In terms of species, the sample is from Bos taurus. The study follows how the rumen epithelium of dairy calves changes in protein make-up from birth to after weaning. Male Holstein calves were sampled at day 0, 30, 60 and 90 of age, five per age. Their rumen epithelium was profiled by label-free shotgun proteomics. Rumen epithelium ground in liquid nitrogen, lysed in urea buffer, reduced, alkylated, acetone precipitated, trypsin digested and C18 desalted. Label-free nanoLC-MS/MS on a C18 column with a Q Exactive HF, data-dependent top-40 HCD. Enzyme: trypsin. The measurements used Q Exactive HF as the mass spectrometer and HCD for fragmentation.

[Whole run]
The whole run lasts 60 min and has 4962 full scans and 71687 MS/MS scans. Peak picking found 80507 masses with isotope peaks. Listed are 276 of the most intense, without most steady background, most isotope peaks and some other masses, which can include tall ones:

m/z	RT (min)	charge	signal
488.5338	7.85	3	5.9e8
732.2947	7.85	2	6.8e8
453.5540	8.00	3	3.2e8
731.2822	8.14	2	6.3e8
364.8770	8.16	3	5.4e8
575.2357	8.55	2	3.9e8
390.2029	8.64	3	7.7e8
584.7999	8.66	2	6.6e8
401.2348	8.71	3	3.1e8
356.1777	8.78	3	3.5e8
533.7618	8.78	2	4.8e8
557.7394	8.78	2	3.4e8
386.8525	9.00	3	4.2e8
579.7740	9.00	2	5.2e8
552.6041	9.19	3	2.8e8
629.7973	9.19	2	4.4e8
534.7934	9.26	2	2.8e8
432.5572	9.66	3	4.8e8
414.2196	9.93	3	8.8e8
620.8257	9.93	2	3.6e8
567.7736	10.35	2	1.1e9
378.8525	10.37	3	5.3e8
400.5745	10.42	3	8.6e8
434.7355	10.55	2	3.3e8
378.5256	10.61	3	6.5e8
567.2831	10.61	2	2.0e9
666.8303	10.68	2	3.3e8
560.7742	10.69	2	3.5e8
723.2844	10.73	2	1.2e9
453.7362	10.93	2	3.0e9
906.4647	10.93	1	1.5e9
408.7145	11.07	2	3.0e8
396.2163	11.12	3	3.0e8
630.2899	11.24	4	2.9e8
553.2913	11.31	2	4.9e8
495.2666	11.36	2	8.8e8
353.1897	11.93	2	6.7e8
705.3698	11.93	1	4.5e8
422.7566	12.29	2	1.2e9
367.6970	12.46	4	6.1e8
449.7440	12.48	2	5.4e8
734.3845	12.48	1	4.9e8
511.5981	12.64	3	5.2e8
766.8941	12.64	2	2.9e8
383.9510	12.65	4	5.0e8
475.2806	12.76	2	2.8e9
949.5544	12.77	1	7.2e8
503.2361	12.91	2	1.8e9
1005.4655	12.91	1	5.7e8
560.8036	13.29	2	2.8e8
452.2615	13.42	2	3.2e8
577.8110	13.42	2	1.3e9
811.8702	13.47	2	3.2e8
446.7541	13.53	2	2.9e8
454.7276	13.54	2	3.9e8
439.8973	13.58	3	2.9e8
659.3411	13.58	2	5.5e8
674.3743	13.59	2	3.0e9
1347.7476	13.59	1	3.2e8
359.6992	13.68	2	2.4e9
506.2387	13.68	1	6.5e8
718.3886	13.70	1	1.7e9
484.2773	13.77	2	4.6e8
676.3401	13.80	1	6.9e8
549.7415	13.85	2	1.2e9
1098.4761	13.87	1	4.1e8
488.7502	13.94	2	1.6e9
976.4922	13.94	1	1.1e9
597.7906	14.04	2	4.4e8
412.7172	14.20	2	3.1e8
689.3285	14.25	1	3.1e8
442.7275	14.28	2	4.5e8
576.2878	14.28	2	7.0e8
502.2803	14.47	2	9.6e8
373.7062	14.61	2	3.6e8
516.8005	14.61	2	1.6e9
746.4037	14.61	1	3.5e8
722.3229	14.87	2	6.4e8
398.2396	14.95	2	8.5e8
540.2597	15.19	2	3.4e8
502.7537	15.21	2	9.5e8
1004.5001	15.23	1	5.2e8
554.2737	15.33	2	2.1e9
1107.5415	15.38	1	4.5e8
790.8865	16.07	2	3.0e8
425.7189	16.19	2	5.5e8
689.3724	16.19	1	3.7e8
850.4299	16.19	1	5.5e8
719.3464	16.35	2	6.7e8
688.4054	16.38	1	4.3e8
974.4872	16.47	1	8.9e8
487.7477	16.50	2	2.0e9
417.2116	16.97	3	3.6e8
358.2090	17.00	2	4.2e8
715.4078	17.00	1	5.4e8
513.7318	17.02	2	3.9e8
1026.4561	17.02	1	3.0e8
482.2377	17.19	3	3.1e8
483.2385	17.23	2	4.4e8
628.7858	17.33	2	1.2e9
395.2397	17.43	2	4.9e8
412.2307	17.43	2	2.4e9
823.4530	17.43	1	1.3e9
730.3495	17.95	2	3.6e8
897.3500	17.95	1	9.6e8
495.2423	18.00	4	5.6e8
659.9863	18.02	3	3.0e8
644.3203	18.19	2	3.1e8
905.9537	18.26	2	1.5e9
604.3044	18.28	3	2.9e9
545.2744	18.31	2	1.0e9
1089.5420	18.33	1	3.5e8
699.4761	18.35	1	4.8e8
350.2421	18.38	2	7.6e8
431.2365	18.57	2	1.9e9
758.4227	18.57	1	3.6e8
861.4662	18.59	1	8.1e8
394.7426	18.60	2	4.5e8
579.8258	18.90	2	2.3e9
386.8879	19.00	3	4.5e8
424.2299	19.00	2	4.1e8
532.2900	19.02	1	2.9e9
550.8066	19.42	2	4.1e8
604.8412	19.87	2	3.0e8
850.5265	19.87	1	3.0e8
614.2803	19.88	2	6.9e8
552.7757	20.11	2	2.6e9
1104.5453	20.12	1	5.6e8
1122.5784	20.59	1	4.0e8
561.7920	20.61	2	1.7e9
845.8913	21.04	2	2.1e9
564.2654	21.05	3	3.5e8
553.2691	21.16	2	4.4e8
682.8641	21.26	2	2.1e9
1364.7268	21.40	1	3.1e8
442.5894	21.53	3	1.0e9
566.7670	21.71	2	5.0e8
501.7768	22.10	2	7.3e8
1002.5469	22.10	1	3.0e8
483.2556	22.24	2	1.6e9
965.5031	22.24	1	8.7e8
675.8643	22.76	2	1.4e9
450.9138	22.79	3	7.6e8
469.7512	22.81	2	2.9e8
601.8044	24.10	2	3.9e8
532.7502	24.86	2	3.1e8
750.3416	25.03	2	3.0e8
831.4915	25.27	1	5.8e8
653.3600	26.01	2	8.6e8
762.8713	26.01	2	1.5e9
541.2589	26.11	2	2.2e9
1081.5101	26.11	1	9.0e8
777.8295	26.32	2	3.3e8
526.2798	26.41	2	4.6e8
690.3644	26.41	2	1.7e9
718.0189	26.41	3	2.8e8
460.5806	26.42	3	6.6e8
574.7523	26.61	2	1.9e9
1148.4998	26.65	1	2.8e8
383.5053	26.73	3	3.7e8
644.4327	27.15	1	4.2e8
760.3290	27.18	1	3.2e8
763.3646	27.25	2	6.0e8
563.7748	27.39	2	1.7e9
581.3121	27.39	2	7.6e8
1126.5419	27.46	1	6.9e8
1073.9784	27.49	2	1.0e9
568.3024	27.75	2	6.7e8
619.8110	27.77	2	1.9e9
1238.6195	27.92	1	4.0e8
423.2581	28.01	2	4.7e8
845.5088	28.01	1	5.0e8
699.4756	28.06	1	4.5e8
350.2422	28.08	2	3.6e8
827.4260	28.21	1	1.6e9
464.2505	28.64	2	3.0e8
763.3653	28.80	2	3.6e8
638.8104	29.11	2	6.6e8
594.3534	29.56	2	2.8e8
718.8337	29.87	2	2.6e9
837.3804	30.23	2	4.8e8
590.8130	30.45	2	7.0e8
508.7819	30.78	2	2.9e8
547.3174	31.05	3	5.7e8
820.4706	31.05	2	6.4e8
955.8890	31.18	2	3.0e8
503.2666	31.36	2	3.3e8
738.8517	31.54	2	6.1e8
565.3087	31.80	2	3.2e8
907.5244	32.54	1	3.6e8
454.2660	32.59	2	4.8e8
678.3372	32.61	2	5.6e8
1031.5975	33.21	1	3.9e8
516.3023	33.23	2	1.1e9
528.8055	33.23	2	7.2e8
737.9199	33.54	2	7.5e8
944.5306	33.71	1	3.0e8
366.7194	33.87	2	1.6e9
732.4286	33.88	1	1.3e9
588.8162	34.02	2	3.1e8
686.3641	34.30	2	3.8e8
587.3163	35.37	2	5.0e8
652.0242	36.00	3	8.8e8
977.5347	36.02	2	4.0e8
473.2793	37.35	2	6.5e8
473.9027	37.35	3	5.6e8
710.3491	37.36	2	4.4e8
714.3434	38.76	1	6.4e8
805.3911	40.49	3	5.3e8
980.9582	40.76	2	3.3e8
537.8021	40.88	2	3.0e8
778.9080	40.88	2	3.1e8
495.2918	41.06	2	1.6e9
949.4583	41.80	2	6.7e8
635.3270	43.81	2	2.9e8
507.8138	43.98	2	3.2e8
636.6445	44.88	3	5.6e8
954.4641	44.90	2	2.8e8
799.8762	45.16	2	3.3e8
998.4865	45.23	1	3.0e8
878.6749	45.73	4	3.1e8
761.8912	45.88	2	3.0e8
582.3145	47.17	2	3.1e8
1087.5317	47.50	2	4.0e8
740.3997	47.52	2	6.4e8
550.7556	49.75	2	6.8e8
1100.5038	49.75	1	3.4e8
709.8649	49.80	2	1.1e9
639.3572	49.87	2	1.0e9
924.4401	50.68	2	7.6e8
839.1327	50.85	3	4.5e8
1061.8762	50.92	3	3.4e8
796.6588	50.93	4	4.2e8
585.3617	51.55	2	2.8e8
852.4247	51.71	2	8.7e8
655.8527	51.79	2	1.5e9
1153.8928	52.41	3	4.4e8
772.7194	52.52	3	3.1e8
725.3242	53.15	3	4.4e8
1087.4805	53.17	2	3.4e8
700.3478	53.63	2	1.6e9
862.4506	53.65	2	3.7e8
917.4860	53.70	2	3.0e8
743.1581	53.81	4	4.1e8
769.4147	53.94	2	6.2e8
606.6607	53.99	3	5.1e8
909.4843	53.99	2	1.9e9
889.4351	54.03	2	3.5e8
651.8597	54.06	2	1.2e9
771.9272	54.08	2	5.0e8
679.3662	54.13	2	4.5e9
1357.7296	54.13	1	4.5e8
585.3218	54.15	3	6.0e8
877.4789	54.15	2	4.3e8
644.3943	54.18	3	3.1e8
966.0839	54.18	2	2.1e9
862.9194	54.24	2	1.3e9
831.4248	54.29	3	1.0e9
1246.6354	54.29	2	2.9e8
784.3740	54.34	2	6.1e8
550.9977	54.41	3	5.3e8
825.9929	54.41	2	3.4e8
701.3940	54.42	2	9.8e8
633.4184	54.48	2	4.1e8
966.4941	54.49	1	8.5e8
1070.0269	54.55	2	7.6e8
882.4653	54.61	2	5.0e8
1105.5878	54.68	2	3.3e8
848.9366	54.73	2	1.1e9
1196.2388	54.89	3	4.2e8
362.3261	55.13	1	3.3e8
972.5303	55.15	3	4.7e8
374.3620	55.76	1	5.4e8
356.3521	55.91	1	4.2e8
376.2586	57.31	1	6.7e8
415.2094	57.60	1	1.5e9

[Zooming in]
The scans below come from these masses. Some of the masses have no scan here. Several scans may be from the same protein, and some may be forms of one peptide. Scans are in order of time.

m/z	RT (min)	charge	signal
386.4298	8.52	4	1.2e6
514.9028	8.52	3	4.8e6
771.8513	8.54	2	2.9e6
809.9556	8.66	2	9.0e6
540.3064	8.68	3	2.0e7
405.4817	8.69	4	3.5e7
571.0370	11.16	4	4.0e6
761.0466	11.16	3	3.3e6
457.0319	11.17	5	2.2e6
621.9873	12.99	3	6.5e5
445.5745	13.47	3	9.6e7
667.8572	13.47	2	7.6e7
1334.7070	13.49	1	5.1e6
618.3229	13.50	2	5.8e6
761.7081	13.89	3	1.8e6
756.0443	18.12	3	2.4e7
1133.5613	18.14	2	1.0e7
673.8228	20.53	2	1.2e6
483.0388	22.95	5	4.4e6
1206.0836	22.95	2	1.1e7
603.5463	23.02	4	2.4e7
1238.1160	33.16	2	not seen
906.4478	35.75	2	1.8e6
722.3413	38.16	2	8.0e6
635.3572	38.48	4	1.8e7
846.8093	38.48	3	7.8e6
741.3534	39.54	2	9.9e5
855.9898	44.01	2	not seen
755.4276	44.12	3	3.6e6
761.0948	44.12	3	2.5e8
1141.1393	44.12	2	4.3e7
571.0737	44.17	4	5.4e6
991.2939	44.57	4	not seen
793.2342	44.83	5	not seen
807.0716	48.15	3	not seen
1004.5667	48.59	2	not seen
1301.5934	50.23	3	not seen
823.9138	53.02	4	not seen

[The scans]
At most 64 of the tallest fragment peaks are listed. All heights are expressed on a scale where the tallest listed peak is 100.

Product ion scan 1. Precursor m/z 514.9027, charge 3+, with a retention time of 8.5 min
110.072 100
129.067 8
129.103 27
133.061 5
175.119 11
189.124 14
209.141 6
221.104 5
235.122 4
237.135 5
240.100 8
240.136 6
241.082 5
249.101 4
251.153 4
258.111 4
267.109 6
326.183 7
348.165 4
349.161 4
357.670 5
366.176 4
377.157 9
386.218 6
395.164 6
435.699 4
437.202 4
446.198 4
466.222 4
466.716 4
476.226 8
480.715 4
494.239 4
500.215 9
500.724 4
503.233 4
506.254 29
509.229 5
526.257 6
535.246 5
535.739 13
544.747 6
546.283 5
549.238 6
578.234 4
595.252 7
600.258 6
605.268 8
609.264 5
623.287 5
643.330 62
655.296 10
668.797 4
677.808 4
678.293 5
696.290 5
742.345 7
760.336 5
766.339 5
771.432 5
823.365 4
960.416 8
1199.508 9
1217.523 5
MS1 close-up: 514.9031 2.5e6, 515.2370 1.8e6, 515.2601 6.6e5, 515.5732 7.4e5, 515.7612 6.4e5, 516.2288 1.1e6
Rank 1: EQHVEHQEAEHLG
Confidence: 99%
Other candidates: none found
Protein: Involucrin (IVL, A0ABI0P6Q9)
Peak assignments: 189.12 [y2] | 326.18 [y3] | 526.26 [y5] | 655.30 [y6] | 258.11 [b2] | 395.16 [b3] | 494.24 [b4] | 623.29 [b5] | 760.34 [b6] | 509.23 [b8(2+)] | 544.75 [b9(2+)] | 1217.52 [b10] | 609.26 [b10(2+)] | 766.34 [y7-NH3] | 240.10 [b2-H2O] | 241.08 [b2-NH3] | 377.16 [b3-H2O] | 476.23 [b4-H2O] | 605.27 [b5-H2O] | 435.70 [b7-H2O(2+)] | 500.22 [b8-H2O(2+)] | 535.74 [b9-H2O(2+)] | 1199.51 [b10-H2O] | 600.26 [b10-H2O(2+)] | 668.80 [b11-H2O(2+)] | 209.14 [internal HV-CO] | 237.14 [internal HV] | 249.10 [internal EH-H2O] | 251.15 [internal HL] | 267.11 [internal EH] | 348.17 [internal HVE-H2O] | 366.18 [internal HVE] | 110.07 [H immonium]

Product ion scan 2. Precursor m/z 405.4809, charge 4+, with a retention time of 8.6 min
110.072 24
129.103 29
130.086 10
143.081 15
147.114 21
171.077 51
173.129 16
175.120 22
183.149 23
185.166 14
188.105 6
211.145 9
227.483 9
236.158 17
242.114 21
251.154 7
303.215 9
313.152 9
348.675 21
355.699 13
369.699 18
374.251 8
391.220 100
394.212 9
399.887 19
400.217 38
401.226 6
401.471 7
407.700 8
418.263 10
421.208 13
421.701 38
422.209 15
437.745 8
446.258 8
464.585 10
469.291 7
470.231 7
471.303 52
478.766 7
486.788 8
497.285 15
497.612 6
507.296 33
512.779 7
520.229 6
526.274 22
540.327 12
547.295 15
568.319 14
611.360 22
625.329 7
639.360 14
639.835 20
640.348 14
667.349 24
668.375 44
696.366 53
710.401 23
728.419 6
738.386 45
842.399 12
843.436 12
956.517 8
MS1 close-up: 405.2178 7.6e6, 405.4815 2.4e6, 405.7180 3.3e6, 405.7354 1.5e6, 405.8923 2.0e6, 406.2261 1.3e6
Rank 1: KVLGQHLDQEPAKR
Confidence: 99%
Other candidates: none found
Protein: Involucrin (IVL, A0ABI0P6Q9)
Peak assignments: 175.12 [y1] | 303.22 [y2] | 374.25 [y3] | 471.30 [y4] | 236.16 [y4(2+)] | 728.42 [y6] | 843.44 [y7] | 956.52 [y8] | 478.77 [y8(2+)] | 547.30 [y9(2+)] | 639.84 [y11(2+)] | 696.37 [y12(2+)] | 464.59 [y12(3+)] | 497.61 [y13(3+)] | 446.26 [b8(2+)] | 710.40 [y6-H2O] | 355.70 [y6-H2O(2+)] | 211.15 [b2-NH3] | 437.75 [b8-NH3(2+)] | 401.23 [prec-NH3(4+)] | 110.07 [H immonium]

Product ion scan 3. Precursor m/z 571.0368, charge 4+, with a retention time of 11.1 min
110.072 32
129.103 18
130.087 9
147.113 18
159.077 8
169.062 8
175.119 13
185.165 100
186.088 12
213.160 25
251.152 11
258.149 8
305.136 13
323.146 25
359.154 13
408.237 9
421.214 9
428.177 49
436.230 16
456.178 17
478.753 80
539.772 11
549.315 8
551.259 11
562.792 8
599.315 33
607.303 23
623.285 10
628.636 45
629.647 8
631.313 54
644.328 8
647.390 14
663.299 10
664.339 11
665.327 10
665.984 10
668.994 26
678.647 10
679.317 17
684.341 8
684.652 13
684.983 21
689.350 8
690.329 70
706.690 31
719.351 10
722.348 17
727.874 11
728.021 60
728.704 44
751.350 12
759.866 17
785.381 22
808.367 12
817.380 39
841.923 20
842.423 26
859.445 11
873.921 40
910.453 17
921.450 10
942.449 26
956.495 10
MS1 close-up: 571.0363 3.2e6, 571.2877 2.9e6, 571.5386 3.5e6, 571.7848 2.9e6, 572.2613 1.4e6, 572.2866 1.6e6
Rank 1: VLGQHLDQEPAKREEQM[+15.9949]EK
Confidence: 99%
Other candidates: none found
Protein: Involucrin (IVL, A0ABI0P6Q9)
Peak assignments: 147.11 [y1] | 631.31 [y10(2+)] | 421.21 [y10(3+)] | 759.87 [y12(2+)] | 817.38 [y13(2+)] | 873.92 [y14(2+)] | 942.45 [y15(2+)] | 628.64 [y15(3+)] | 690.33 [y17(3+)] | 728.02 [y18(3+)] | 213.16 [b2] | 129.10 [y1-H2O] | 130.09 [y1-NH3] | 599.32 [y10-CH4SO(2+)] | 751.35 [y12-NH3(2+)] | 785.38 [y13-CH4SO(2+)] | 808.37 [y13-H2O(2+)] | 841.92 [y14-CH4SO(2+)] | 910.45 [y15-CH4SO(2+)] | 185.17 [a2] | 186.09 [internal GQ] | 251.15 [internal HL] | 323.15 [internal GQH] | 436.23 [internal LGQH] | 110.07 [H immonium] | 842.42 [y14-CH4SO(2+) isotope]

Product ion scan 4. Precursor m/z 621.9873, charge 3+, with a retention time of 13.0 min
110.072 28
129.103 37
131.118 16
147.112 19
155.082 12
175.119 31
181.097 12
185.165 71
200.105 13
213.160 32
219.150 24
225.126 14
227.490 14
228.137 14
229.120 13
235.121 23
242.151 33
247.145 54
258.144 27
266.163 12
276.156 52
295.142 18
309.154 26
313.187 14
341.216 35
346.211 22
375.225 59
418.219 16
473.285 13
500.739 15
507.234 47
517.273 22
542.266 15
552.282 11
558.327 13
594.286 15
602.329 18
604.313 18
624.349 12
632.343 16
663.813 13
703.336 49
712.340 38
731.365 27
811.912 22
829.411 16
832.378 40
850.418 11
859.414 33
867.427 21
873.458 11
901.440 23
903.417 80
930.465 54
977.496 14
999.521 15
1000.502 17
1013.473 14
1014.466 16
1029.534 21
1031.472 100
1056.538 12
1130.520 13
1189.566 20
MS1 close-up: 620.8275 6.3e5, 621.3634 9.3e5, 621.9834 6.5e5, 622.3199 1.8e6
Rank 1: LQAKPHC[+57.0215]VAQEEQGLR
Confidence: 99%
Other candidates: none found
Protein: Phosphoribosylformylglycinamidine synthase (PFAS, F1N4K1)
Peak assignments: 175.12 [y1] | 473.29 [y4] | 602.33 [y5] | 731.37 [y6] | 859.41 [y7] | 930.47 [y8] | 1029.53 [y9] | 1189.57 [y10] | 663.81 [y11(2+)] | 712.34 [y12(2+)] | 811.91 [y14(2+)] | 242.15 [b2] | 313.19 [b3] | 418.22 [b7(2+)] | 703.34 [y12-H2O(2+)] | 867.43 [y15-NH3(2+)] | 225.13 [b2-NH3] | 110.07 [H immonium]

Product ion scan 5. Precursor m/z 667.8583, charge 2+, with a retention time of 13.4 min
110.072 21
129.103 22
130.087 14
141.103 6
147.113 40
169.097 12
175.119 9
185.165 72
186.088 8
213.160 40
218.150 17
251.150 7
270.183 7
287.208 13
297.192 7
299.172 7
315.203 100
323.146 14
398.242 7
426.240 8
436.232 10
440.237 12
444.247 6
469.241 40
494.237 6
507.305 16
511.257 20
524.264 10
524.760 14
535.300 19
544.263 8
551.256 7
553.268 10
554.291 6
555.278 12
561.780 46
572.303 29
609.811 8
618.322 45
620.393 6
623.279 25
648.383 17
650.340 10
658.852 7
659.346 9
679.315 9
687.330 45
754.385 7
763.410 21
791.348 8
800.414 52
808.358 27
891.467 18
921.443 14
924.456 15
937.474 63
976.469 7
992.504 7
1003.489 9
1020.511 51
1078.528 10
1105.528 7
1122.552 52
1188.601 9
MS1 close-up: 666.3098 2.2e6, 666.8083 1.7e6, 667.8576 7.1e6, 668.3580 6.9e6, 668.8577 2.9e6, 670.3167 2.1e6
Relative to scan 3, the neutral mass is about 946.42 Da lighter. Shared peaks include that scan's b2 and y1. Moved by the same mass, divided by the ion's charge: scan 3's y15(2+) to 469.24 (y8(2+) here).
Rank 1: VLGQHLDQEPAK
Confidence: 99%
Other candidates: none found
Protein: Involucrin (IVL, A0ABI0P6Q9)
Peak assignments: 147.11 [y1] | 218.15 [y2] | 315.20 [y3] | 444.25 [y4] | 572.30 [y5] | 687.33 [y6] | 800.41 [y7] | 937.47 [y8] | 469.24 [y8(2+)] | 1122.55 [y10] | 561.78 [y10(2+)] | 618.32 [y11(2+)] | 213.16 [b2] | 270.18 [b3] | 398.24 [b4] | 535.30 [b5] | 648.38 [b6] | 763.41 [b7] | 891.47 [b8] | 1020.51 [b9] | 1188.60 [b11] | 129.10 [y1-H2O] | 130.09 [y1-NH3] | 297.19 [y3-H2O] | 554.29 [y5-H2O] | 555.28 [y5-NH3] | 524.26 [y9-H2O(2+)] | 524.76 [y9-NH3(2+)] | 1105.53 [y10-NH3] | 553.27 [y10-NH3(2+)] | 609.81 [y11-NH3(2+)] | 1003.49 [b9-NH3] | 185.17 [a2] | 507.31 [a5] | 658.85 [prec-H2O(2+)] | 659.35 [prec-NH3(2+)] | 141.10 [internal PA-CO] | 169.10 [internal PA] | 186.09 [internal GQ] | 251.15 [internal HL] | 299.17 [internal LGQ] | 323.15 [internal GQH] | 436.23 [internal LGQH] | 494.24 [internal QHLD] | 110.07 [H immonium]

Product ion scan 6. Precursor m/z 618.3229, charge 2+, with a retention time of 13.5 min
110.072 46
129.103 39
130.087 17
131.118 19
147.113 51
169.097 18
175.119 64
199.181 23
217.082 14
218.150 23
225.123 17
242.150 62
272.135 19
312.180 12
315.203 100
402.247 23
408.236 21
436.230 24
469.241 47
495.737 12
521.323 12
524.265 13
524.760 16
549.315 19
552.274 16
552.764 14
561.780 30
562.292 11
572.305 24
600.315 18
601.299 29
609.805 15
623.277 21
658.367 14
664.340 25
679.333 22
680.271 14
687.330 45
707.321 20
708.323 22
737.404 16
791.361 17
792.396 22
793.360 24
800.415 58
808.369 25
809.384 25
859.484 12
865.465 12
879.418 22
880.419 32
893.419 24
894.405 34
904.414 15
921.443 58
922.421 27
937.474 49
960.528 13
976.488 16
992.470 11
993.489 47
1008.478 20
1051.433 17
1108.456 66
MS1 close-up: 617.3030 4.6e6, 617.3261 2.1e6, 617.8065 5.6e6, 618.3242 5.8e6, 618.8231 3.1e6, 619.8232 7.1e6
Against scan 5, this peptide measures about 99.07 Da lighter. The peaks in common include that scan's y2, y3, y5, y6, y7, y8, y8(2+) and y10(2+). Shifted by that mass: that scan's b5 to 436.23 (b4 here), b6 to 549.32 (b5 here), b7 to 664.34 (b6 here), b8 to 792.40 (b7 here), b9 to 921.44 (b8 here).
Rank 1: LGQHLDQEPAK
Confidence: 99%
Other candidates: none found
Protein: Involucrin (IVL, A0ABI0P6Q9)
Peak assignments: 147.11 [y1] | 218.15 [y2] | 315.20 [y3] | 572.31 [y5] | 687.33 [y6] | 800.42 [y7] | 937.47 [y8] | 469.24 [y8(2+)] | 561.78 [y10(2+)] | 436.23 [b4] | 549.32 [b5] | 664.34 [b6] | 792.40 [b7] | 921.44 [b8] | 129.10 [y1-H2O] | 130.09 [y1-NH3] | 524.27 [y9-H2O(2+)] | 524.76 [y9-NH3(2+)] | 904.41 [b8-NH3] | 408.24 [a4] | 521.32 [a5] | 609.81 [prec-NH3(2+)] | 169.10 [internal PA] | 110.07 [H immonium]

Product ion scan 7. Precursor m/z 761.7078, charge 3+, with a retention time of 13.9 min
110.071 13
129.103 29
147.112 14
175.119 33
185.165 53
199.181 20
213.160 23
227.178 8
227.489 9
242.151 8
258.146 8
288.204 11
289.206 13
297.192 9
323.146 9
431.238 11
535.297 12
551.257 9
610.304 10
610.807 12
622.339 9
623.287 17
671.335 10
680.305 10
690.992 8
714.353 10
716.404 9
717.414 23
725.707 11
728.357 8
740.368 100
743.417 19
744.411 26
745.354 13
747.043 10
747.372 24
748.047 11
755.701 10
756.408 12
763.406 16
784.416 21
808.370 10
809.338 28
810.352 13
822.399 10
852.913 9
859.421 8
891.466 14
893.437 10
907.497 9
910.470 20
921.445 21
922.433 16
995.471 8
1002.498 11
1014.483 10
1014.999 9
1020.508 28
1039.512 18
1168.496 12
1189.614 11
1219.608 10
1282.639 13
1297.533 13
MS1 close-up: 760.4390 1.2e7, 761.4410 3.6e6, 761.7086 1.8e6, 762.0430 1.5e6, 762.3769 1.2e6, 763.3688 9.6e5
Rank 1: VLGQHLDQEPAKREEQM[+15.9949]EK via the M+2 peak
Confidence: 45%
Other candidates: VLGQHLDQEPAKREEQ[+0.9840]M[+15.9949]EK via the M+1 peak (35%); VLGQHLDQEP[+15.9949]AKREEQMEK via the M+2 peak (10%)
Protein: Involucrin (IVL, A0ABI0P6Q9)
Peak assignments, assuming the first: 147.11 [y1] | 809.34 [y6] | 213.16 [b2] | 535.30 [b5] | 763.41 [b7] | 891.47 [b8] | 1020.51 [b9] | 129.10 [y1-H2O] | 258.15 [y2-H2O] | 808.37 [y13-H2O(2+)] | 1002.50 [b9-H2O] | 185.17 [a2] | 297.19 [internal PAK] | 323.15 [internal GQH] | 110.07 [H immonium]

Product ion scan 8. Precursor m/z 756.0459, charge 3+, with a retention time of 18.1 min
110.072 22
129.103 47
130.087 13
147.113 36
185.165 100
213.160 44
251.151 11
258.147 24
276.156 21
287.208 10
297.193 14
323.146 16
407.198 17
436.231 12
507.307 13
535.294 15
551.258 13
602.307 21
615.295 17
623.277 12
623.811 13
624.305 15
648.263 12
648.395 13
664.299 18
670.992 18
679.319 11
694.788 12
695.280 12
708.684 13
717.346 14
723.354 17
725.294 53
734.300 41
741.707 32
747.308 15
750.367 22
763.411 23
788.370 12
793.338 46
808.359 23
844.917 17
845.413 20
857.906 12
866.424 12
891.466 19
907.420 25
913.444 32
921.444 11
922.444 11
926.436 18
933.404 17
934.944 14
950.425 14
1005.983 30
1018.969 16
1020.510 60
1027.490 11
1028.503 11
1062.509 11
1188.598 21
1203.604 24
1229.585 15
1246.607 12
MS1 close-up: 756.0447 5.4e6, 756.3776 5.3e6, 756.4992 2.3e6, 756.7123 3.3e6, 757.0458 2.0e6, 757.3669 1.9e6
Compared with scan 3, this peptide measures about 15.00 Da lighter. Recurring here: scan 3's b2 and y1. Moved by the same mass, divided by the ion's charge: that scan's y10(2+) to 623.81, y15(2+) to 934.94.
Rank 1: VLGQHLDQEPAKR[+0.9840]EEQMEK
Confidence: 90%
Other candidates: none found
Protein: Involucrin (IVL, A0ABI0P6Q9)
Peak assignments: 147.11 [y1] | 276.16 [y2] | 407.20 [y3] | 664.30 [y5] | 793.34 [y6] | 950.43 [y7] | 1246.61 [y10] | 623.81 [y10(2+)] | 934.94 [y15(2+)] | 1027.49 [y17(2+)] | 213.16 [b2] | 535.29 [b5] | 763.41 [b7] | 891.47 [b8] | 1020.51 [b9] | 1188.60 [b11] | 866.42 [b15(2+)] | 129.10 [y1-H2O] | 130.09 [y1-NH3] | 258.15 [y2-H2O] | 933.40 [y7-NH3] | 1229.59 [y10-NH3] | 615.30 [y10-NH3(2+)] | 679.32 [y11-H2O(2+)] | 857.91 [y14-NH3(2+)] | 926.44 [y15-NH3(2+)] | 1018.97 [y17-NH3(2+)] | 185.17 [a2] | 507.31 [a5] | 750.37 [prec-NH3(3+)] | 251.15 [internal HL] | 297.19 [internal PAK] | 323.15 [internal GQH] | 436.23 [internal LGQH] | 110.07 [H immonium]

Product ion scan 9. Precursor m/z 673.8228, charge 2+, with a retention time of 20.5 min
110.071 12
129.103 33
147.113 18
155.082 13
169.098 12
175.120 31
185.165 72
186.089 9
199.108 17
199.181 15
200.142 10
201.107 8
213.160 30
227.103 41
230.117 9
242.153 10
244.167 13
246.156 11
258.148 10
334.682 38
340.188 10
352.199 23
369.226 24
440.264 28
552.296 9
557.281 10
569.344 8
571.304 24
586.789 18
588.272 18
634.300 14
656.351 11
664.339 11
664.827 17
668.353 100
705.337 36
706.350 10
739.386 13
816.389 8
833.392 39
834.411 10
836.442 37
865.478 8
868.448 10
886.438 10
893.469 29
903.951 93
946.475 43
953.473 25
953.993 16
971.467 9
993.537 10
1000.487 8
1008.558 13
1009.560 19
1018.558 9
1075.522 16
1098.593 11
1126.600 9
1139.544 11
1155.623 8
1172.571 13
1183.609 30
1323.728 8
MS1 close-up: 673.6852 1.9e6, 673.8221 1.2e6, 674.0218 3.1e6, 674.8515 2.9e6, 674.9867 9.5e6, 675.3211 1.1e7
Rank 1: SSPELQAQMEAR
Confidence: 99%
Other candidates: none found
Protein: Phosphoribosylformylglycinamidine synthase (PFAS, F1N4K1)
Peak assignments: 175.12 [y1] | 246.16 [y2] | 634.30 [y5] | 705.34 [y6] | 833.39 [y7] | 946.48 [y8] | 1075.52 [y9] | 1172.57 [y10] | 586.79 [y10(2+)] | 664.83 [prec-H2O(2+)]

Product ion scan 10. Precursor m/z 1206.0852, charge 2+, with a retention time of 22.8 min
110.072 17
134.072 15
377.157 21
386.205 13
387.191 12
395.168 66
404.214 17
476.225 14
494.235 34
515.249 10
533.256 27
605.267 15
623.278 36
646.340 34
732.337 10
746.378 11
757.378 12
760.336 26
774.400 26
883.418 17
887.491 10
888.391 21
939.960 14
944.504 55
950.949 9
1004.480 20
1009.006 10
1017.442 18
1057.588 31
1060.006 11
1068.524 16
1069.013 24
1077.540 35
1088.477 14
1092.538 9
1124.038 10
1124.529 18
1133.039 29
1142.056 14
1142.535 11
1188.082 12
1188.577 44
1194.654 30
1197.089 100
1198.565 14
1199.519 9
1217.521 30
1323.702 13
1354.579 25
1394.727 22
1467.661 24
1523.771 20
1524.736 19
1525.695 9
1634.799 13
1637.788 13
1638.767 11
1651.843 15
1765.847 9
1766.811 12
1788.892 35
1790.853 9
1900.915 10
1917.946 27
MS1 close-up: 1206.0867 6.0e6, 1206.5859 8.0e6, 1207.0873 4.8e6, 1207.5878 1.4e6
Against scan 1, the neutral mass is about 868.47 Da heavier. Shared peaks include scan 1's b3, b4, b5, b6 and b10. Moved by the same mass: that scan's y2 to 1057.59 (y9 here), y3 to 1194.65 (y10 here), y5 to 1394.73 (y12 here), y6 to 1523.77 (y13 here).
Rank 1: EQHVEHQEAEHLGLQLEQEK
Confidence: 99%
Other candidates: none found
Protein: Involucrin (IVL, A0ABI0P6Q9)
Peak assignments: 404.21 [y3] | 533.26 [y4] | 646.34 [y5] | 774.40 [y6] | 887.49 [y7] | 944.50 [y8] | 1057.59 [y9] | 1194.65 [y10] | 1323.70 [y11] | 1394.73 [y12] | 1523.77 [y13] | 1651.84 [y14] | 1788.89 [y15] | 1917.95 [y16] | 1009.01 [y17(2+)] | 1077.54 [y18(2+)] | 395.17 [b3] | 494.24 [b4] | 623.28 [b5] | 760.34 [b6] | 888.39 [b7] | 1017.44 [b8] | 1088.48 [b9] | 1217.52 [b10] | 1354.58 [b11] | 1467.66 [b12] | 1637.79 [b14] | 1765.85 [b15] | 883.42 [b15(2+)] | 939.96 [b16(2+)] | 1004.48 [b17(2+)] | 1068.52 [b18(2+)] | 1133.04 [b19(2+)] | 386.21 [y3-H2O] | 387.19 [y3-NH3] | 515.25 [y4-H2O] | 757.38 [y6-NH3] | 1634.80 [y14-NH3] | 1900.92 [y16-NH3] | 950.95 [y16-NH3(2+)] | 1069.01 [y18-NH3(2+)] | 377.16 [b3-H2O] | 476.23 [b4-H2O] | 605.27 [b5-H2O] | 1199.52 [b10-H2O] | 1060.01 [b18-NH3(2+)] | 1124.04 [b19-H2O(2+)] | 1124.53 [b19-NH3(2+)] | 1197.09 [prec-H2O(2+)] | 110.07 [H immonium]

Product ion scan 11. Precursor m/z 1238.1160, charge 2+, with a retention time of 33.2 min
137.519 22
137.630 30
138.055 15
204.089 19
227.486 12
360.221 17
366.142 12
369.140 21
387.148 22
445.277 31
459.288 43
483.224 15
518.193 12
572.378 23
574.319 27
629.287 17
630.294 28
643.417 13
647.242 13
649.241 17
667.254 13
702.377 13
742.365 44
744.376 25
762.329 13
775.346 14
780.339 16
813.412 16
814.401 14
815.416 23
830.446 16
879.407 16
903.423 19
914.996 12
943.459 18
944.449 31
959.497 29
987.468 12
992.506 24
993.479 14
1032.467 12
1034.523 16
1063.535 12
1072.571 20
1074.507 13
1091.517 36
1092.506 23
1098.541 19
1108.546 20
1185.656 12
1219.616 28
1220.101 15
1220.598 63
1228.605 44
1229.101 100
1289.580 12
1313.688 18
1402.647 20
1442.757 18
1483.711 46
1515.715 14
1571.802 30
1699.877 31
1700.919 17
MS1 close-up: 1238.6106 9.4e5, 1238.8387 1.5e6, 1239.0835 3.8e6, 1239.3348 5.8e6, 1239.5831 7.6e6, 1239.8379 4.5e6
Rank 1: EEQMEKKEEQLLEQQEGQLK via the M+1 peak
Confidence: 99%
Other candidates: none found
Protein: Involucrin (IVL, A0ABI0P6Q9)
Peak assignments: 445.28 [y4] | 574.32 [y5] | 702.38 [y6] | 830.45 [y7] | 959.50 [y8] | 1072.57 [y9] | 1185.66 [y10] | 1313.69 [y11] | 1442.76 [y12] | 1571.80 [y13] | 1699.88 [y14] | 1108.55 [y18(2+)] | 387.15 [b3] | 518.19 [b4] | 647.24 [b5] | 903.42 [b7] | 1032.47 [b8] | 1289.58 [b10] | 1402.65 [b11] | 1515.72 [b12] | 813.41 [y7-NH3] | 369.14 [b3-H2O] | 1228.61 [prec-H2O(2+)] | 1229.10 [prec-NH3(2+)]

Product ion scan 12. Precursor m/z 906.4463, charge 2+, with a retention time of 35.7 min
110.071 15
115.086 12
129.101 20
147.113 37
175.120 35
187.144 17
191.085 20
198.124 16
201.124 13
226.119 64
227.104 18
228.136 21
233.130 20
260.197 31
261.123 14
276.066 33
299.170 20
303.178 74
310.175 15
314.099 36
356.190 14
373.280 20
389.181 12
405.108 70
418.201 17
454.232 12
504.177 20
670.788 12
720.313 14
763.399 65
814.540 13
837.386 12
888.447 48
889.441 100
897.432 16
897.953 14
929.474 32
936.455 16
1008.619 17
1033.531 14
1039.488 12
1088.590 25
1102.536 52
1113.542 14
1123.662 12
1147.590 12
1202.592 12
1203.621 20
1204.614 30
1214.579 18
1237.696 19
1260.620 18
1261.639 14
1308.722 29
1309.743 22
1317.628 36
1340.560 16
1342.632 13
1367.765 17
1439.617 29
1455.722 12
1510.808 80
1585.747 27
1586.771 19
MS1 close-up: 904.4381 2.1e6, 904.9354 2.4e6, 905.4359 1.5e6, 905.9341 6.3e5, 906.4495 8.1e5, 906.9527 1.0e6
Rank 1: DC[+57.0215]EVANDGHTIQVILK
Confidence: 90%
Other candidates: none found
Protein: Carbonic anhydrase-related protein (CA8, A4IFV2)
Peak assignments: 147.11 [y1] | 260.20 [y2] | 373.28 [y3] | 814.54 [y7] | 1008.62 [y9] | 1123.66 [y10] | 1237.70 [y11] | 1308.72 [y12] | 276.07 [b2] | 405.11 [b3] | 504.18 [b4] | 1340.56 [b12] | 670.79 [b12(2+)] | 1439.62 [b13] | 720.31 [b13(2+)] | 129.10 [y1-H2O] | 897.43 [prec-H2O(2+)] | 897.95 [prec-NH3(2+)] | 110.07 [H immonium]

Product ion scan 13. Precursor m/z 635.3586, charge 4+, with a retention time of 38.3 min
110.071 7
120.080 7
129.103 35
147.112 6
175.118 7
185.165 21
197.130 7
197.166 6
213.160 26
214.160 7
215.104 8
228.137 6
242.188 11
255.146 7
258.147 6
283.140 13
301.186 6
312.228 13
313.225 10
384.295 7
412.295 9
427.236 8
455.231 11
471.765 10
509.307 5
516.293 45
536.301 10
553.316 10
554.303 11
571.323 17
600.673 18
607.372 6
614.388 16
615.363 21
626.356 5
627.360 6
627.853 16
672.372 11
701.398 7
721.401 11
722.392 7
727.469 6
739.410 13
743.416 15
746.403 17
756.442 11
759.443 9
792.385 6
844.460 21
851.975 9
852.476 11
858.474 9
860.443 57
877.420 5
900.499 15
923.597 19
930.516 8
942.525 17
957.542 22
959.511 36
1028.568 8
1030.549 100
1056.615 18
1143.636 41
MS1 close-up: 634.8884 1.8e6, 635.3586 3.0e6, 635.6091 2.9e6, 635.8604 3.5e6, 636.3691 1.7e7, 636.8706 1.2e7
Rank 1: QPVFVPAPGQVQETHPVLPLKEK
Confidence: 90%
Other candidates: none found
Protein: Involucrin (IVL, A0ABI0P6Q9)
Peak assignments: 147.11 [y1] | 614.39 [y5] | 727.47 [y6] | 923.60 [y8] | 759.44 [y13(2+)] | 851.98 [y15(2+)] | 900.50 [y16(2+)] | 600.67 [y16(3+)] | 571.32 [b5] | 739.41 [b7] | 129.10 [y1-H2O] | 258.15 [y2-H2O] | 701.40 [y12-NH3(2+)] | 455.23 [b4-NH3] | 553.32 [b5-H2O] | 554.30 [b5-NH3] | 721.40 [b7-H2O] | 722.39 [b7-NH3] | 283.14 [internal PGQ] | 110.07 [H immonium] | 120.08 [F immonium] | 852.48 [y15(2+) isotope]

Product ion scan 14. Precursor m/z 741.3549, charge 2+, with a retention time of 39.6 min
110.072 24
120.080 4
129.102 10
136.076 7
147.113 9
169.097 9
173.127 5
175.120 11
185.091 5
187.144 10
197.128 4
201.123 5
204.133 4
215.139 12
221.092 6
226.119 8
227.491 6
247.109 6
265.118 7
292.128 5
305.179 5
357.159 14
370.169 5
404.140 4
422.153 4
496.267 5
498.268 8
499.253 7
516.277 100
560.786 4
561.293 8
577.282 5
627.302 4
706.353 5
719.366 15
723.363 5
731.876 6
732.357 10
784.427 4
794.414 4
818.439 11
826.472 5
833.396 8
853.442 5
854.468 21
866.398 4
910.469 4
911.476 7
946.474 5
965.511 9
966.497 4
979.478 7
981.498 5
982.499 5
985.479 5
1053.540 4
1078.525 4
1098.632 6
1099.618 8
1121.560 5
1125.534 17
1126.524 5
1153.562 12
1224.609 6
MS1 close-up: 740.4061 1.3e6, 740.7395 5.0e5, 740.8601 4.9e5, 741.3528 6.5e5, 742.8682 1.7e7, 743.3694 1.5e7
Rank 1: C[+57.0215]PVC[+57.0215]FVGTITGDR
Confidence: 90%
Other candidates: none found
Protein: Phosphoribosylformylglycinamidine synthase (PFAS, F1N4K1)
Peak assignments: 175.12 [y1] | 561.29 [y5] | 719.37 [y7] | 818.44 [y8] | 965.51 [y9] | 1125.53 [y10] | 1224.61 [y11] | 357.16 [b3] | 120.08 [F immonium]

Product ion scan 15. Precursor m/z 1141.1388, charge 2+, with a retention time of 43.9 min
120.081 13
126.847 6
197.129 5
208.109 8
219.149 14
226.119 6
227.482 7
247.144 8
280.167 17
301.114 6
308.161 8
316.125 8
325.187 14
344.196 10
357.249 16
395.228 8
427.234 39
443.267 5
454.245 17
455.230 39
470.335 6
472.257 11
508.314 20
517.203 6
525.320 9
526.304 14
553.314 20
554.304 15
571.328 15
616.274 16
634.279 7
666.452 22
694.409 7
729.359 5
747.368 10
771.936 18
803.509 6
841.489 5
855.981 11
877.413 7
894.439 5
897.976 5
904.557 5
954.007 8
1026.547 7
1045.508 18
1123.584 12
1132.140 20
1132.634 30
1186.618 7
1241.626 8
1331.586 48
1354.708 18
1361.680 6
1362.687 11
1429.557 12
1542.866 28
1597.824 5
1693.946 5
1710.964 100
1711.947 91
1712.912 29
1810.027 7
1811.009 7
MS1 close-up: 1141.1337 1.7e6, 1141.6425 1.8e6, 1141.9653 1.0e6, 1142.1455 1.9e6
Relative to scan 13, the neutral mass is about 257.14 Da lighter. The peaks in common include scan 13's b5. Shifted by that mass, divided by the ion's charge: scan 13's y5 to 357.25 (y3 here), y6 to 470.34 (y4 here), y8 to 666.45 (y6 here), y16(2+) to 771.94 (y14(2+) here).
Rank 1: QPVFVPAPGQVQETHPVLPLK
Confidence: 99%
Other candidates: none found
Protein: Involucrin (IVL, A0ABI0P6Q9)
Peak assignments: 357.25 [y3] | 470.34 [y4] | 666.45 [y6] | 803.51 [y7] | 904.56 [y8] | 1542.87 [y14] | 771.94 [y14(2+)] | 1710.96 [y16] | 855.98 [y16(2+)] | 1810.03 [y17] | 226.12 [b2] | 325.19 [b3] | 472.26 [b4] | 571.33 [b5] | 1693.95 [y16-NH3] | 208.11 [b2-H2O] | 308.16 [b3-NH3] | 454.25 [b4-H2O] | 455.23 [b4-NH3] | 553.31 [b5-H2O] | 554.30 [b5-NH3] | 1597.82 [b15-H2O] | 897.98 [b17-NH3(2+)] | 954.01 [b18-H2O(2+)] | 1132.14 [prec-H2O(2+)] | 1132.63 [prec-NH3(2+)] | 197.13 [internal PV] | 219.15 [internal VF-CO] | 247.14 [internal VF] | 344.20 [internal PVF] | 443.27 [internal PVFV] | 120.08 [F immonium]

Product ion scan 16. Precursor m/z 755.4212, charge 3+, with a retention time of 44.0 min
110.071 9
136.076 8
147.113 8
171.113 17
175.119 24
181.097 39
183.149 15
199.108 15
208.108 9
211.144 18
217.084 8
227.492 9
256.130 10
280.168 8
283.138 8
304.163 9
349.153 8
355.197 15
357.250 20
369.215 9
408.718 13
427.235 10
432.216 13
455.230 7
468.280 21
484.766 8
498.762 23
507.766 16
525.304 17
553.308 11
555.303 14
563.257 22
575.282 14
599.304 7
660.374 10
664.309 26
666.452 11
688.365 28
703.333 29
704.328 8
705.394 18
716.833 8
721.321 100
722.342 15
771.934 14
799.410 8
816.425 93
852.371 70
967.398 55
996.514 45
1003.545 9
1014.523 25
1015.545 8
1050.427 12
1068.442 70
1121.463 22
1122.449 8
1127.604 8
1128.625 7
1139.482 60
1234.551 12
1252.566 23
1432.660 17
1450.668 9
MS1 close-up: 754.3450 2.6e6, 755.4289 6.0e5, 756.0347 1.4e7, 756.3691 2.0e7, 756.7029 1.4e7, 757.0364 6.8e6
Compared with scan 15, the neutral mass is about 17.02 Da lighter. Recurring here: that scan's y3, y6 and y14(2+). Moved by the same mass: scan 15's b4 to 455.23.
Rank 1: [-17.0265]-QPVFVPAPGQVQETHPVLPLK
Confidence: 90%
Other candidates: none found
Protein: Involucrin (IVL, A0ABI0P6Q9)
Peak assignments: 147.11 [y1] | 357.25 [y3] | 666.45 [y6] | 771.93 [y14(2+)] | 455.23 [b4] | 181.10 [a2] | 280.17 [a3] | 427.24 [a4] | 110.07 [H immonium]

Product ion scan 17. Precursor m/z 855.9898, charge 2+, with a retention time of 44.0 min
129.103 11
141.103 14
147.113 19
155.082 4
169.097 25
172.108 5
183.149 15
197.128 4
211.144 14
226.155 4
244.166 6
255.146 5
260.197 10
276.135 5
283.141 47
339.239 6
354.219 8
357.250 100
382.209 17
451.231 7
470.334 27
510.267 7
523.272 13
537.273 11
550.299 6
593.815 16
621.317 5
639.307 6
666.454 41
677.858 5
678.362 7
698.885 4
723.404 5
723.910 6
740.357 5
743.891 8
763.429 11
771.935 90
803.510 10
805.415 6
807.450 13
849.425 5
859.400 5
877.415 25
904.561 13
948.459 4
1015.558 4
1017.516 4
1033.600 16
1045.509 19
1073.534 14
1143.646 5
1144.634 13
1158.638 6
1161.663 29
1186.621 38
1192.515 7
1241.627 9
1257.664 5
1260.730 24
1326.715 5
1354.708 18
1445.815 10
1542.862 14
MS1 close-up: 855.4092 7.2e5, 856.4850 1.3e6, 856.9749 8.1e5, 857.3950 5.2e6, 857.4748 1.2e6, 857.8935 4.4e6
Against scan 15, the neutral mass is about 570.30 Da lighter. The peaks in common include that scan's y3, y4, y6, y7, y8, y14 and y14(2+).
Rank 1: PAPGQVQETHPVLPLK
Confidence: 90%
Other candidates: none found
Protein: Involucrin (IVL, A0ABI0P6Q9)
Peak assignments: 147.11 [y1] | 260.20 [y2] | 357.25 [y3] | 470.33 [y4] | 666.45 [y6] | 803.51 [y7] | 904.56 [y8] | 1033.60 [y9] | 1161.66 [y10] | 1260.73 [y11] | 1445.82 [y13] | 723.40 [y13(2+)] | 1542.86 [y14] | 771.94 [y14(2+)] | 807.45 [y15(2+)] | 169.10 [b2] | 451.23 [b5] | 550.30 [b6] | 678.36 [b7] | 1045.51 [b10] | 1241.63 [b12] | 621.32 [b12(2+)] | 1354.71 [b13] | 677.86 [b13(2+)] | 129.10 [y1-H2O] | 339.24 [y3-H2O] | 1143.65 [y10-H2O] | 1144.63 [y10-NH3] | 763.43 [y14-NH3(2+)] | 141.10 [a2] | 1017.52 [a10] | 1326.72 [a13] | 155.08 [internal PG] | 183.15 [internal LP-CO] | 197.13 [internal PV] | 211.14 [internal LP] | 283.14 [internal PGQ] | 382.21 [internal PGQV] | 510.27 [internal PGQVQ] | 639.31 [internal PGQVQE] | 723.91 [y13(2+) isotope]

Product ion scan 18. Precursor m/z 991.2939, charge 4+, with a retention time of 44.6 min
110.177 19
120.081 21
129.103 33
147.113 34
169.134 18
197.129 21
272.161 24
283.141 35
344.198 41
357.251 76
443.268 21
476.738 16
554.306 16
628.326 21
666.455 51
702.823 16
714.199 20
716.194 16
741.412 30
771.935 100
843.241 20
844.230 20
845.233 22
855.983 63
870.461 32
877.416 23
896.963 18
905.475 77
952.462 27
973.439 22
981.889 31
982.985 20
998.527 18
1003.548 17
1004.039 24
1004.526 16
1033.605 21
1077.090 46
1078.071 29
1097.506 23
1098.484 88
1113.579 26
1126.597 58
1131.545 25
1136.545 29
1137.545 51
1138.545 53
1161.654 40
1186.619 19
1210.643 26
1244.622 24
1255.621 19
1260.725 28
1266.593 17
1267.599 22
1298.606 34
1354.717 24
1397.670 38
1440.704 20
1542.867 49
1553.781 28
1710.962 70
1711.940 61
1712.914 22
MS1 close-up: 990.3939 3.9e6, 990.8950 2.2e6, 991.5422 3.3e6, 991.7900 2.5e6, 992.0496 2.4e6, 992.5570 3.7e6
Compared with scan 15, this peptide measures about 1680.88 Da heavier. The peaks in common include that scan's y3, y6, y14, y14(2+), y16 and y16(2+).
Rank 1: KEEQLLEQQEGQLKQPVFVPAPGQVQETHPVLPLK
Confidence: 99%
Other candidates: none found
Protein: Involucrin (IVL, A0ABI0P6Q9)
Peak assignments: 147.11 [y1] | 357.25 [y3] | 666.46 [y6] | 1033.61 [y9] | 1161.65 [y10] | 1260.73 [y11] | 1542.87 [y14] | 771.94 [y14(2+)] | 1710.96 [y16] | 855.98 [y16(2+)] | 1077.09 [y20(2+)] | 628.33 [b5] | 741.41 [b6] | 870.46 [b7] | 998.53 [b8] | 1255.62 [b10] | 1440.70 [b12] | 1553.78 [b13] | 905.48 [b15(2+)] | 1003.55 [b17(2+)] | 1126.60 [b19(2+)] | 1210.64 [b21(2+)] | 129.10 [y1-H2O] | 896.96 [b15-NH3(2+)] | 169.13 [internal PV-CO] | 197.13 [internal PV] | 283.14 [internal PGQ] | 344.20 [internal PVF] | 443.27 [internal PVFV] | 120.08 [F immonium]

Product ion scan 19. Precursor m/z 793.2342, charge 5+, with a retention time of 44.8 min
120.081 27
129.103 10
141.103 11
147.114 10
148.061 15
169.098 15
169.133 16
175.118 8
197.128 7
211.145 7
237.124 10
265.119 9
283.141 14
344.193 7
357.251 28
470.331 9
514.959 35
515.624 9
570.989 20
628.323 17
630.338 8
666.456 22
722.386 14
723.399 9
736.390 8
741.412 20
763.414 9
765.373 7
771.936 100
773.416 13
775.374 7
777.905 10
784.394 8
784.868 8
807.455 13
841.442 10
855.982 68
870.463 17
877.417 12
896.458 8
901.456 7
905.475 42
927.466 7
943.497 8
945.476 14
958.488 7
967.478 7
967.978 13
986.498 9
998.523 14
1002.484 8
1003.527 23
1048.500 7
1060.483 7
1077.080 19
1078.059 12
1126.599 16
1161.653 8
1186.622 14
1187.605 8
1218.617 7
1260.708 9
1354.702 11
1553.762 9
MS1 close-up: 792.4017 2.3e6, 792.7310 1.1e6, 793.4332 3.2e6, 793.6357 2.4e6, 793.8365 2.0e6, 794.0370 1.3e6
The same neutral mass as scan 18, at another charge and at about the same time. The peaks in common include that scan's b19(2+), y1, y3, y6, y10, y11, y14(2+) and y16(2+).
Rank 1: KEEQLLEQQEGQLKQPVFVPAPGQVQETHPVLPLK
Confidence: 99%
Other candidates: none found
Protein: Involucrin (IVL, A0ABI0P6Q9)
Peak assignments: 147.11 [y1] | 357.25 [y3] | 470.33 [y4] | 666.46 [y6] | 1161.65 [y10] | 1260.71 [y11] | 723.40 [y13(2+)] | 771.94 [y14(2+)] | 514.96 [y14(3+)] | 807.46 [y15(2+)] | 855.98 [y16(2+)] | 570.99 [y16(3+)] | 628.32 [b5] | 741.41 [b6] | 870.46 [b7] | 998.52 [b8] | 1553.76 [b13] | 841.44 [b14(2+)] | 905.48 [b15(2+)] | 1003.53 [b17(2+)] | 1077.08 [b18(2+)] | 1126.60 [b19(2+)] | 129.10 [y1-H2O] | 763.41 [y14-NH3(2+)] | 896.46 [b15-H2O(2+)] | 945.48 [b16-NH3(2+)] | 141.10 [internal PA-CO] | 169.10 [internal PA] | 169.13 [internal PV-CO] | 197.13 [internal PV] | 211.15 [internal LP] | 283.14 [internal PGQ] | 120.08 [F immonium]

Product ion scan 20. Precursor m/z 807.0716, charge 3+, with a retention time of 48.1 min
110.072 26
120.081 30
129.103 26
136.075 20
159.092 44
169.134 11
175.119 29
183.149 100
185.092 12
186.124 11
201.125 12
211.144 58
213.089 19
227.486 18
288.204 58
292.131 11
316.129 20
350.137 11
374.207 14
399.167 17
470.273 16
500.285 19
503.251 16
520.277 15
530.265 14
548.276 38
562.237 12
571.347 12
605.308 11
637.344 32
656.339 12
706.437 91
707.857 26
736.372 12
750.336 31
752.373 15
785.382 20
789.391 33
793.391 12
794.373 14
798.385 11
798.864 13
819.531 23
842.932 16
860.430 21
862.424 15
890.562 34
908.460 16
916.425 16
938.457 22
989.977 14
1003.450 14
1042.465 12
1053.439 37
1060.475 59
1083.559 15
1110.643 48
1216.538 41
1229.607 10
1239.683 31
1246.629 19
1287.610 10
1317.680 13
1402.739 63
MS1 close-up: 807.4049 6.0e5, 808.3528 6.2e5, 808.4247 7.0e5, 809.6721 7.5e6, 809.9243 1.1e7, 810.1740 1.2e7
Rank 1: EWIKPIMFSGGIGSMEADHVSK
Confidence: 90%
Other candidates: none found
Protein: Phosphoribosylformylglycinamidine synthase (PFAS, F1N4K1)
Peak assignments: 470.27 [y4] | 656.34 [y6] | 785.38 [y7] | 916.43 [y8] | 1003.45 [y9] | 1060.48 [y10] | 1287.61 [y13] | 316.13 [b2] | 1246.63 [b11] | 752.37 [b14(2+)] | 129.10 [y1-H2O] | 1042.47 [y10-H2O] | 637.34 [b5-NH3] | 1229.61 [b11-NH3] | 292.13 [internal FSG] | 110.07 [H immonium] | 120.08 [F immonium] | 159.09 [W immonium]

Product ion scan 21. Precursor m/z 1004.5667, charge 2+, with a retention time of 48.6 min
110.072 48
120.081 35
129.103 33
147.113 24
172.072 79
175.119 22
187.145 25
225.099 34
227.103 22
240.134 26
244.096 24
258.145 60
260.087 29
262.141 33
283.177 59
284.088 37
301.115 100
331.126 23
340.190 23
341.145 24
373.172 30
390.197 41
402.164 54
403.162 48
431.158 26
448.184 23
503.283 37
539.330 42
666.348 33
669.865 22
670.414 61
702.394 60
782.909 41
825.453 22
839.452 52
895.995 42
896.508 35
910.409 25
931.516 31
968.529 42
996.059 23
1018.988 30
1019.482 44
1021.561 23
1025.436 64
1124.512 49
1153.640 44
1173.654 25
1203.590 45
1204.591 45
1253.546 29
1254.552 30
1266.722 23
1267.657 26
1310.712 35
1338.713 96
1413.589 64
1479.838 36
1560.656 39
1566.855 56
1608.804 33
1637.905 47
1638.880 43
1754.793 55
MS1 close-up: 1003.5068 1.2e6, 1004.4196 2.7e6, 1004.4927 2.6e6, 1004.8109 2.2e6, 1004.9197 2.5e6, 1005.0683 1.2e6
Rank 1: VLQLSDTAIVPISYHVPR
Confidence: 60%
Other candidates: ALANRRIGHFLFWHLR via the M+1 peak (5%); something else (35%)
More than one sequence is compatible with the scan.
Protein: Coronin-7 (CORO7, Q0V8F1), if the peptide is right
Peak assignments, assuming the first: 175.12 [y1] | 968.53 [y8] | 1637.91 [b15] | 825.45 [y15-H2O(2+)] | 996.06 [prec-NH3(2+)] | 110.07 [H immonium]
Likely co-fragmented peptide: GNEFFC[+57.0215]EVDEDYIQDK (2+, m/z 1004.42): 147.11 [y1] | 172.07 [b2] | 262.14 [y2] | 301.12 [b3] | 390.20 [y3] | 448.18 [b4] | 503.28 [y4] | 666.35 [y5] | 1025.44 [y8] | 1124.51 [y9] | 1253.55 [y10] | 1413.59 [y11] | 1560.66 [y12]

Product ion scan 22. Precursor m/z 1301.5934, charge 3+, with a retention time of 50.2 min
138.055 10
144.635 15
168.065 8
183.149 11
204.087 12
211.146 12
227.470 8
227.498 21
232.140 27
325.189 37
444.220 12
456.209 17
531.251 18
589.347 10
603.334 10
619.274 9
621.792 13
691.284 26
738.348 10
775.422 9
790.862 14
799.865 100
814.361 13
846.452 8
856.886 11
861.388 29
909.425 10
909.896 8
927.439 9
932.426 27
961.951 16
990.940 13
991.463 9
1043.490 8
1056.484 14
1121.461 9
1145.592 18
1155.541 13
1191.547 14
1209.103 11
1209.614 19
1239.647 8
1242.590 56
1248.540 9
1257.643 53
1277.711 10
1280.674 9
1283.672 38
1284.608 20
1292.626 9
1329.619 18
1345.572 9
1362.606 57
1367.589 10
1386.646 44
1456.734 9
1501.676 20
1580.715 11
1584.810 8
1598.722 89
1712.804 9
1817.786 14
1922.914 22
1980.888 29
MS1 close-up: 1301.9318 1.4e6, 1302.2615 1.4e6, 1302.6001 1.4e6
Rank 1: GLAPLHWADDDGNPTEQYPLNPN[+0.9840]GSPGGVAGIC[+57.0215]SPDGR
Confidence: 98%
Other candidates: none found
Protein: Phosphoribosylformylglycinamidine synthase (PFAS, F1N4K1)
Peak assignments: 232.14 [y2] | 444.22 [y4] | 531.25 [y5] | 691.28 [y6] | 861.39 [y8] | 932.43 [y9] | 1242.59 [y13] | 621.79 [y13(2+)] | 1329.62 [y14] | 1386.65 [y15] | 1501.68 [y16] | 1598.72 [y17] | 799.87 [y17(2+)] | 856.89 [y18(2+)] | 1922.91 [y20] | 961.95 [y20(2+)] | 1043.49 [y21(2+)] | 589.35 [b6] | 775.42 [b7] | 846.45 [b8] | 1191.55 [b11] | 1362.61 [b13] | 1817.79 [b17] | 1980.89 [b18] | 990.94 [b18(2+)] | 1580.72 [y17-H2O] | 790.86 [y17-H2O(2+)] | 1345.57 [b13-NH3] | 183.15 [internal PL-CO] | 211.15 [internal PL] | 325.19 [internal PLN] | 456.21 [internal PTEQ] | 619.27 [internal PTEQY]

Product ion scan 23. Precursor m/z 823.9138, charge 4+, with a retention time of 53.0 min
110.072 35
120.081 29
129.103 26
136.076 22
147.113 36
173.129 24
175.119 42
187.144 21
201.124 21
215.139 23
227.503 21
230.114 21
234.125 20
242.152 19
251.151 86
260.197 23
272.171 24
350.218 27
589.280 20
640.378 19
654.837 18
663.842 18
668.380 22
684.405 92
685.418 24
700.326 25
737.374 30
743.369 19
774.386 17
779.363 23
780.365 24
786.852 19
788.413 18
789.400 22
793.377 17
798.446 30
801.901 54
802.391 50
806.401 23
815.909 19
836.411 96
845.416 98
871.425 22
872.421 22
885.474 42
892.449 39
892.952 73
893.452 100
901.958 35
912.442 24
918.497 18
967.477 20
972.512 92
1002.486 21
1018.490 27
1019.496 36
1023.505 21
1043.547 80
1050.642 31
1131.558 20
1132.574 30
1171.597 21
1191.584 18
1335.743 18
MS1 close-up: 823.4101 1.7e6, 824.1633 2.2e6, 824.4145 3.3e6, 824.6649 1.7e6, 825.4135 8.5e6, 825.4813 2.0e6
Rank 1: LHVDGQELPHSLFESIMSTQASSNPNNVLK
Confidence: 99%
Other candidates: none found
Protein: Phosphoribosylformylglycinamidine synthase (PFAS, F1N4K1)
Peak assignments: 147.11 [y1] | 260.20 [y2] | 684.41 [y6] | 798.45 [y7] | 885.47 [y8] | 972.51 [y9] | 1043.55 [y10] | 1171.60 [y11] | 251.15 [b2] | 350.22 [b3] | 779.36 [b7] | 892.45 [b8] | 663.84 [b12(2+)] | 737.37 [b13(2+)] | 801.90 [b14(2+)] | 845.42 [b15(2+)] | 901.96 [b16(2+)] | 967.48 [b17(2+)] | 774.39 [b21(3+)] | 129.10 [y1-H2O] | 654.84 [b12-H2O(2+)] | 793.38 [b14-NH3(2+)] | 836.41 [b15-H2O(2+)] | 892.95 [b16-H2O(2+)] | 893.45 [b16-NH3(2+)] | 1002.49 [b18-NH3(2+)] | 173.13 [internal SL-CO] | 201.12 [internal SL] | 230.11 [internal TQ] | 110.07 [H immonium] | 120.08 [F immonium] | 780.37 [b7 isotope]

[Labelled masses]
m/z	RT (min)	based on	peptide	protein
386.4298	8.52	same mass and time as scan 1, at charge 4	EQHVEHQEAEHLG	IVL
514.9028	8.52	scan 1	EQHVEHQEAEHLG	IVL
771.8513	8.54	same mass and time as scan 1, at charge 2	EQHVEHQEAEHLG	IVL
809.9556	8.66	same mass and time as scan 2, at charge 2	KVLGQHLDQEPAKR	IVL
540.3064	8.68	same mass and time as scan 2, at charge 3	KVLGQHLDQEPAKR	IVL
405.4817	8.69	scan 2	KVLGQHLDQEPAKR	IVL
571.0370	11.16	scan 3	VLGQHLDQEPAKREEQM[+15.9949]EK	IVL
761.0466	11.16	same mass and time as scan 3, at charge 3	VLGQHLDQEPAKREEQM[+15.9949]EK	IVL
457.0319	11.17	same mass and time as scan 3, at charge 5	VLGQHLDQEPAKREEQM[+15.9949]EK	IVL
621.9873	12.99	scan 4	LQAKPHC[+57.0215]VAQEEQGLR	PFAS
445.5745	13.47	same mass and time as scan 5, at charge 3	VLGQHLDQEPAK	IVL
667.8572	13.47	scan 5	VLGQHLDQEPAK	IVL
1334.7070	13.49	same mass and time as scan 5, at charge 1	VLGQHLDQEPAK	IVL
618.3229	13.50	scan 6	LGQHLDQEPAK	IVL
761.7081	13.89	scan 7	VLGQHLDQEPAKREEQM[+15.9949]EK via the M+2 peak (modification uncertain)	IVL
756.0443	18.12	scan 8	VLGQHLDQEPAKR[+0.9840]EEQMEK	IVL
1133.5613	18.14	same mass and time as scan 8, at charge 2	VLGQHLDQEPAKR[+0.9840]EEQMEK	IVL
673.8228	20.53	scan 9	SSPELQAQMEAR	PFAS
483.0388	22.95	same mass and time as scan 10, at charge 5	EQHVEHQEAEHLGLQLEQEK	IVL
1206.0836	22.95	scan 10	EQHVEHQEAEHLGLQLEQEK	IVL
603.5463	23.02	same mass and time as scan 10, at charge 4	EQHVEHQEAEHLGLQLEQEK	IVL
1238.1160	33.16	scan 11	EEQMEKKEEQLLEQQEGQLK via the M+1 peak	IVL
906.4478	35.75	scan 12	DC[+57.0215]EVANDGHTIQVILK	CA8
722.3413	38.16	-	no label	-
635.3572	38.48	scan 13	QPVFVPAPGQVQETHPVLPLKEK	IVL
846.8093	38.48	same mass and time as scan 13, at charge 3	QPVFVPAPGQVQETHPVLPLKEK	IVL
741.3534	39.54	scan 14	C[+57.0215]PVC[+57.0215]FVGTITGDR	PFAS
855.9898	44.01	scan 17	PAPGQVQETHPVLPLK	IVL
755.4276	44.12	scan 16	[-17.0265]-QPVFVPAPGQVQETHPVLPLK	IVL
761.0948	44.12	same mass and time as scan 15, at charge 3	QPVFVPAPGQVQETHPVLPLK	IVL
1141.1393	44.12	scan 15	QPVFVPAPGQVQETHPVLPLK	IVL
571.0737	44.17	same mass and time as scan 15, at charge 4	QPVFVPAPGQVQETHPVLPLK	IVL
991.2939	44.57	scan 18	KEEQLLEQQEGQLKQPVFVPAPGQVQETHPVLPLK	IVL
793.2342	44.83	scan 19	KEEQLLEQQEGQLKQPVFVPAPGQVQETHPVLPLK	IVL
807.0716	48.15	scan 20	EWIKPIMFSGGIGSMEADHVSK	PFAS
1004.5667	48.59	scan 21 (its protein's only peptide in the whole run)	VLQLSDTAIVPISYHVPR (uncertain)	CORO7, if the peptide is right (rests on one peptide)
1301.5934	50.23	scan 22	GLAPLHWADDDGNPTEQYPLNPN[+0.9840]GSPGGVAGIC[+57.0215]SPDGR	PFAS
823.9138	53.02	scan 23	LHVDGQELPHSLFESIMSTQASSNPNNVLK	PFAS

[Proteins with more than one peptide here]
- Scans 1, 2, 3, 5, 6, 7, 8, 10, 11, 13, 15, 16, 17, 18 and 19: 11 peptides of Involucrin (IVL, A0ABI0P6Q9). These scans cover residues 315-334 and 350-406 of its 422 residues.
- Scans 4, 9, 14, 20, 22 and 23: 6 peptides of Phosphoribosylformylglycinamidine synthase (PFAS, F1N4K1). These scans cover residues 268-297, 448-469, 613-625, 1050-1065 and 1270-1319 of its 1367 residues.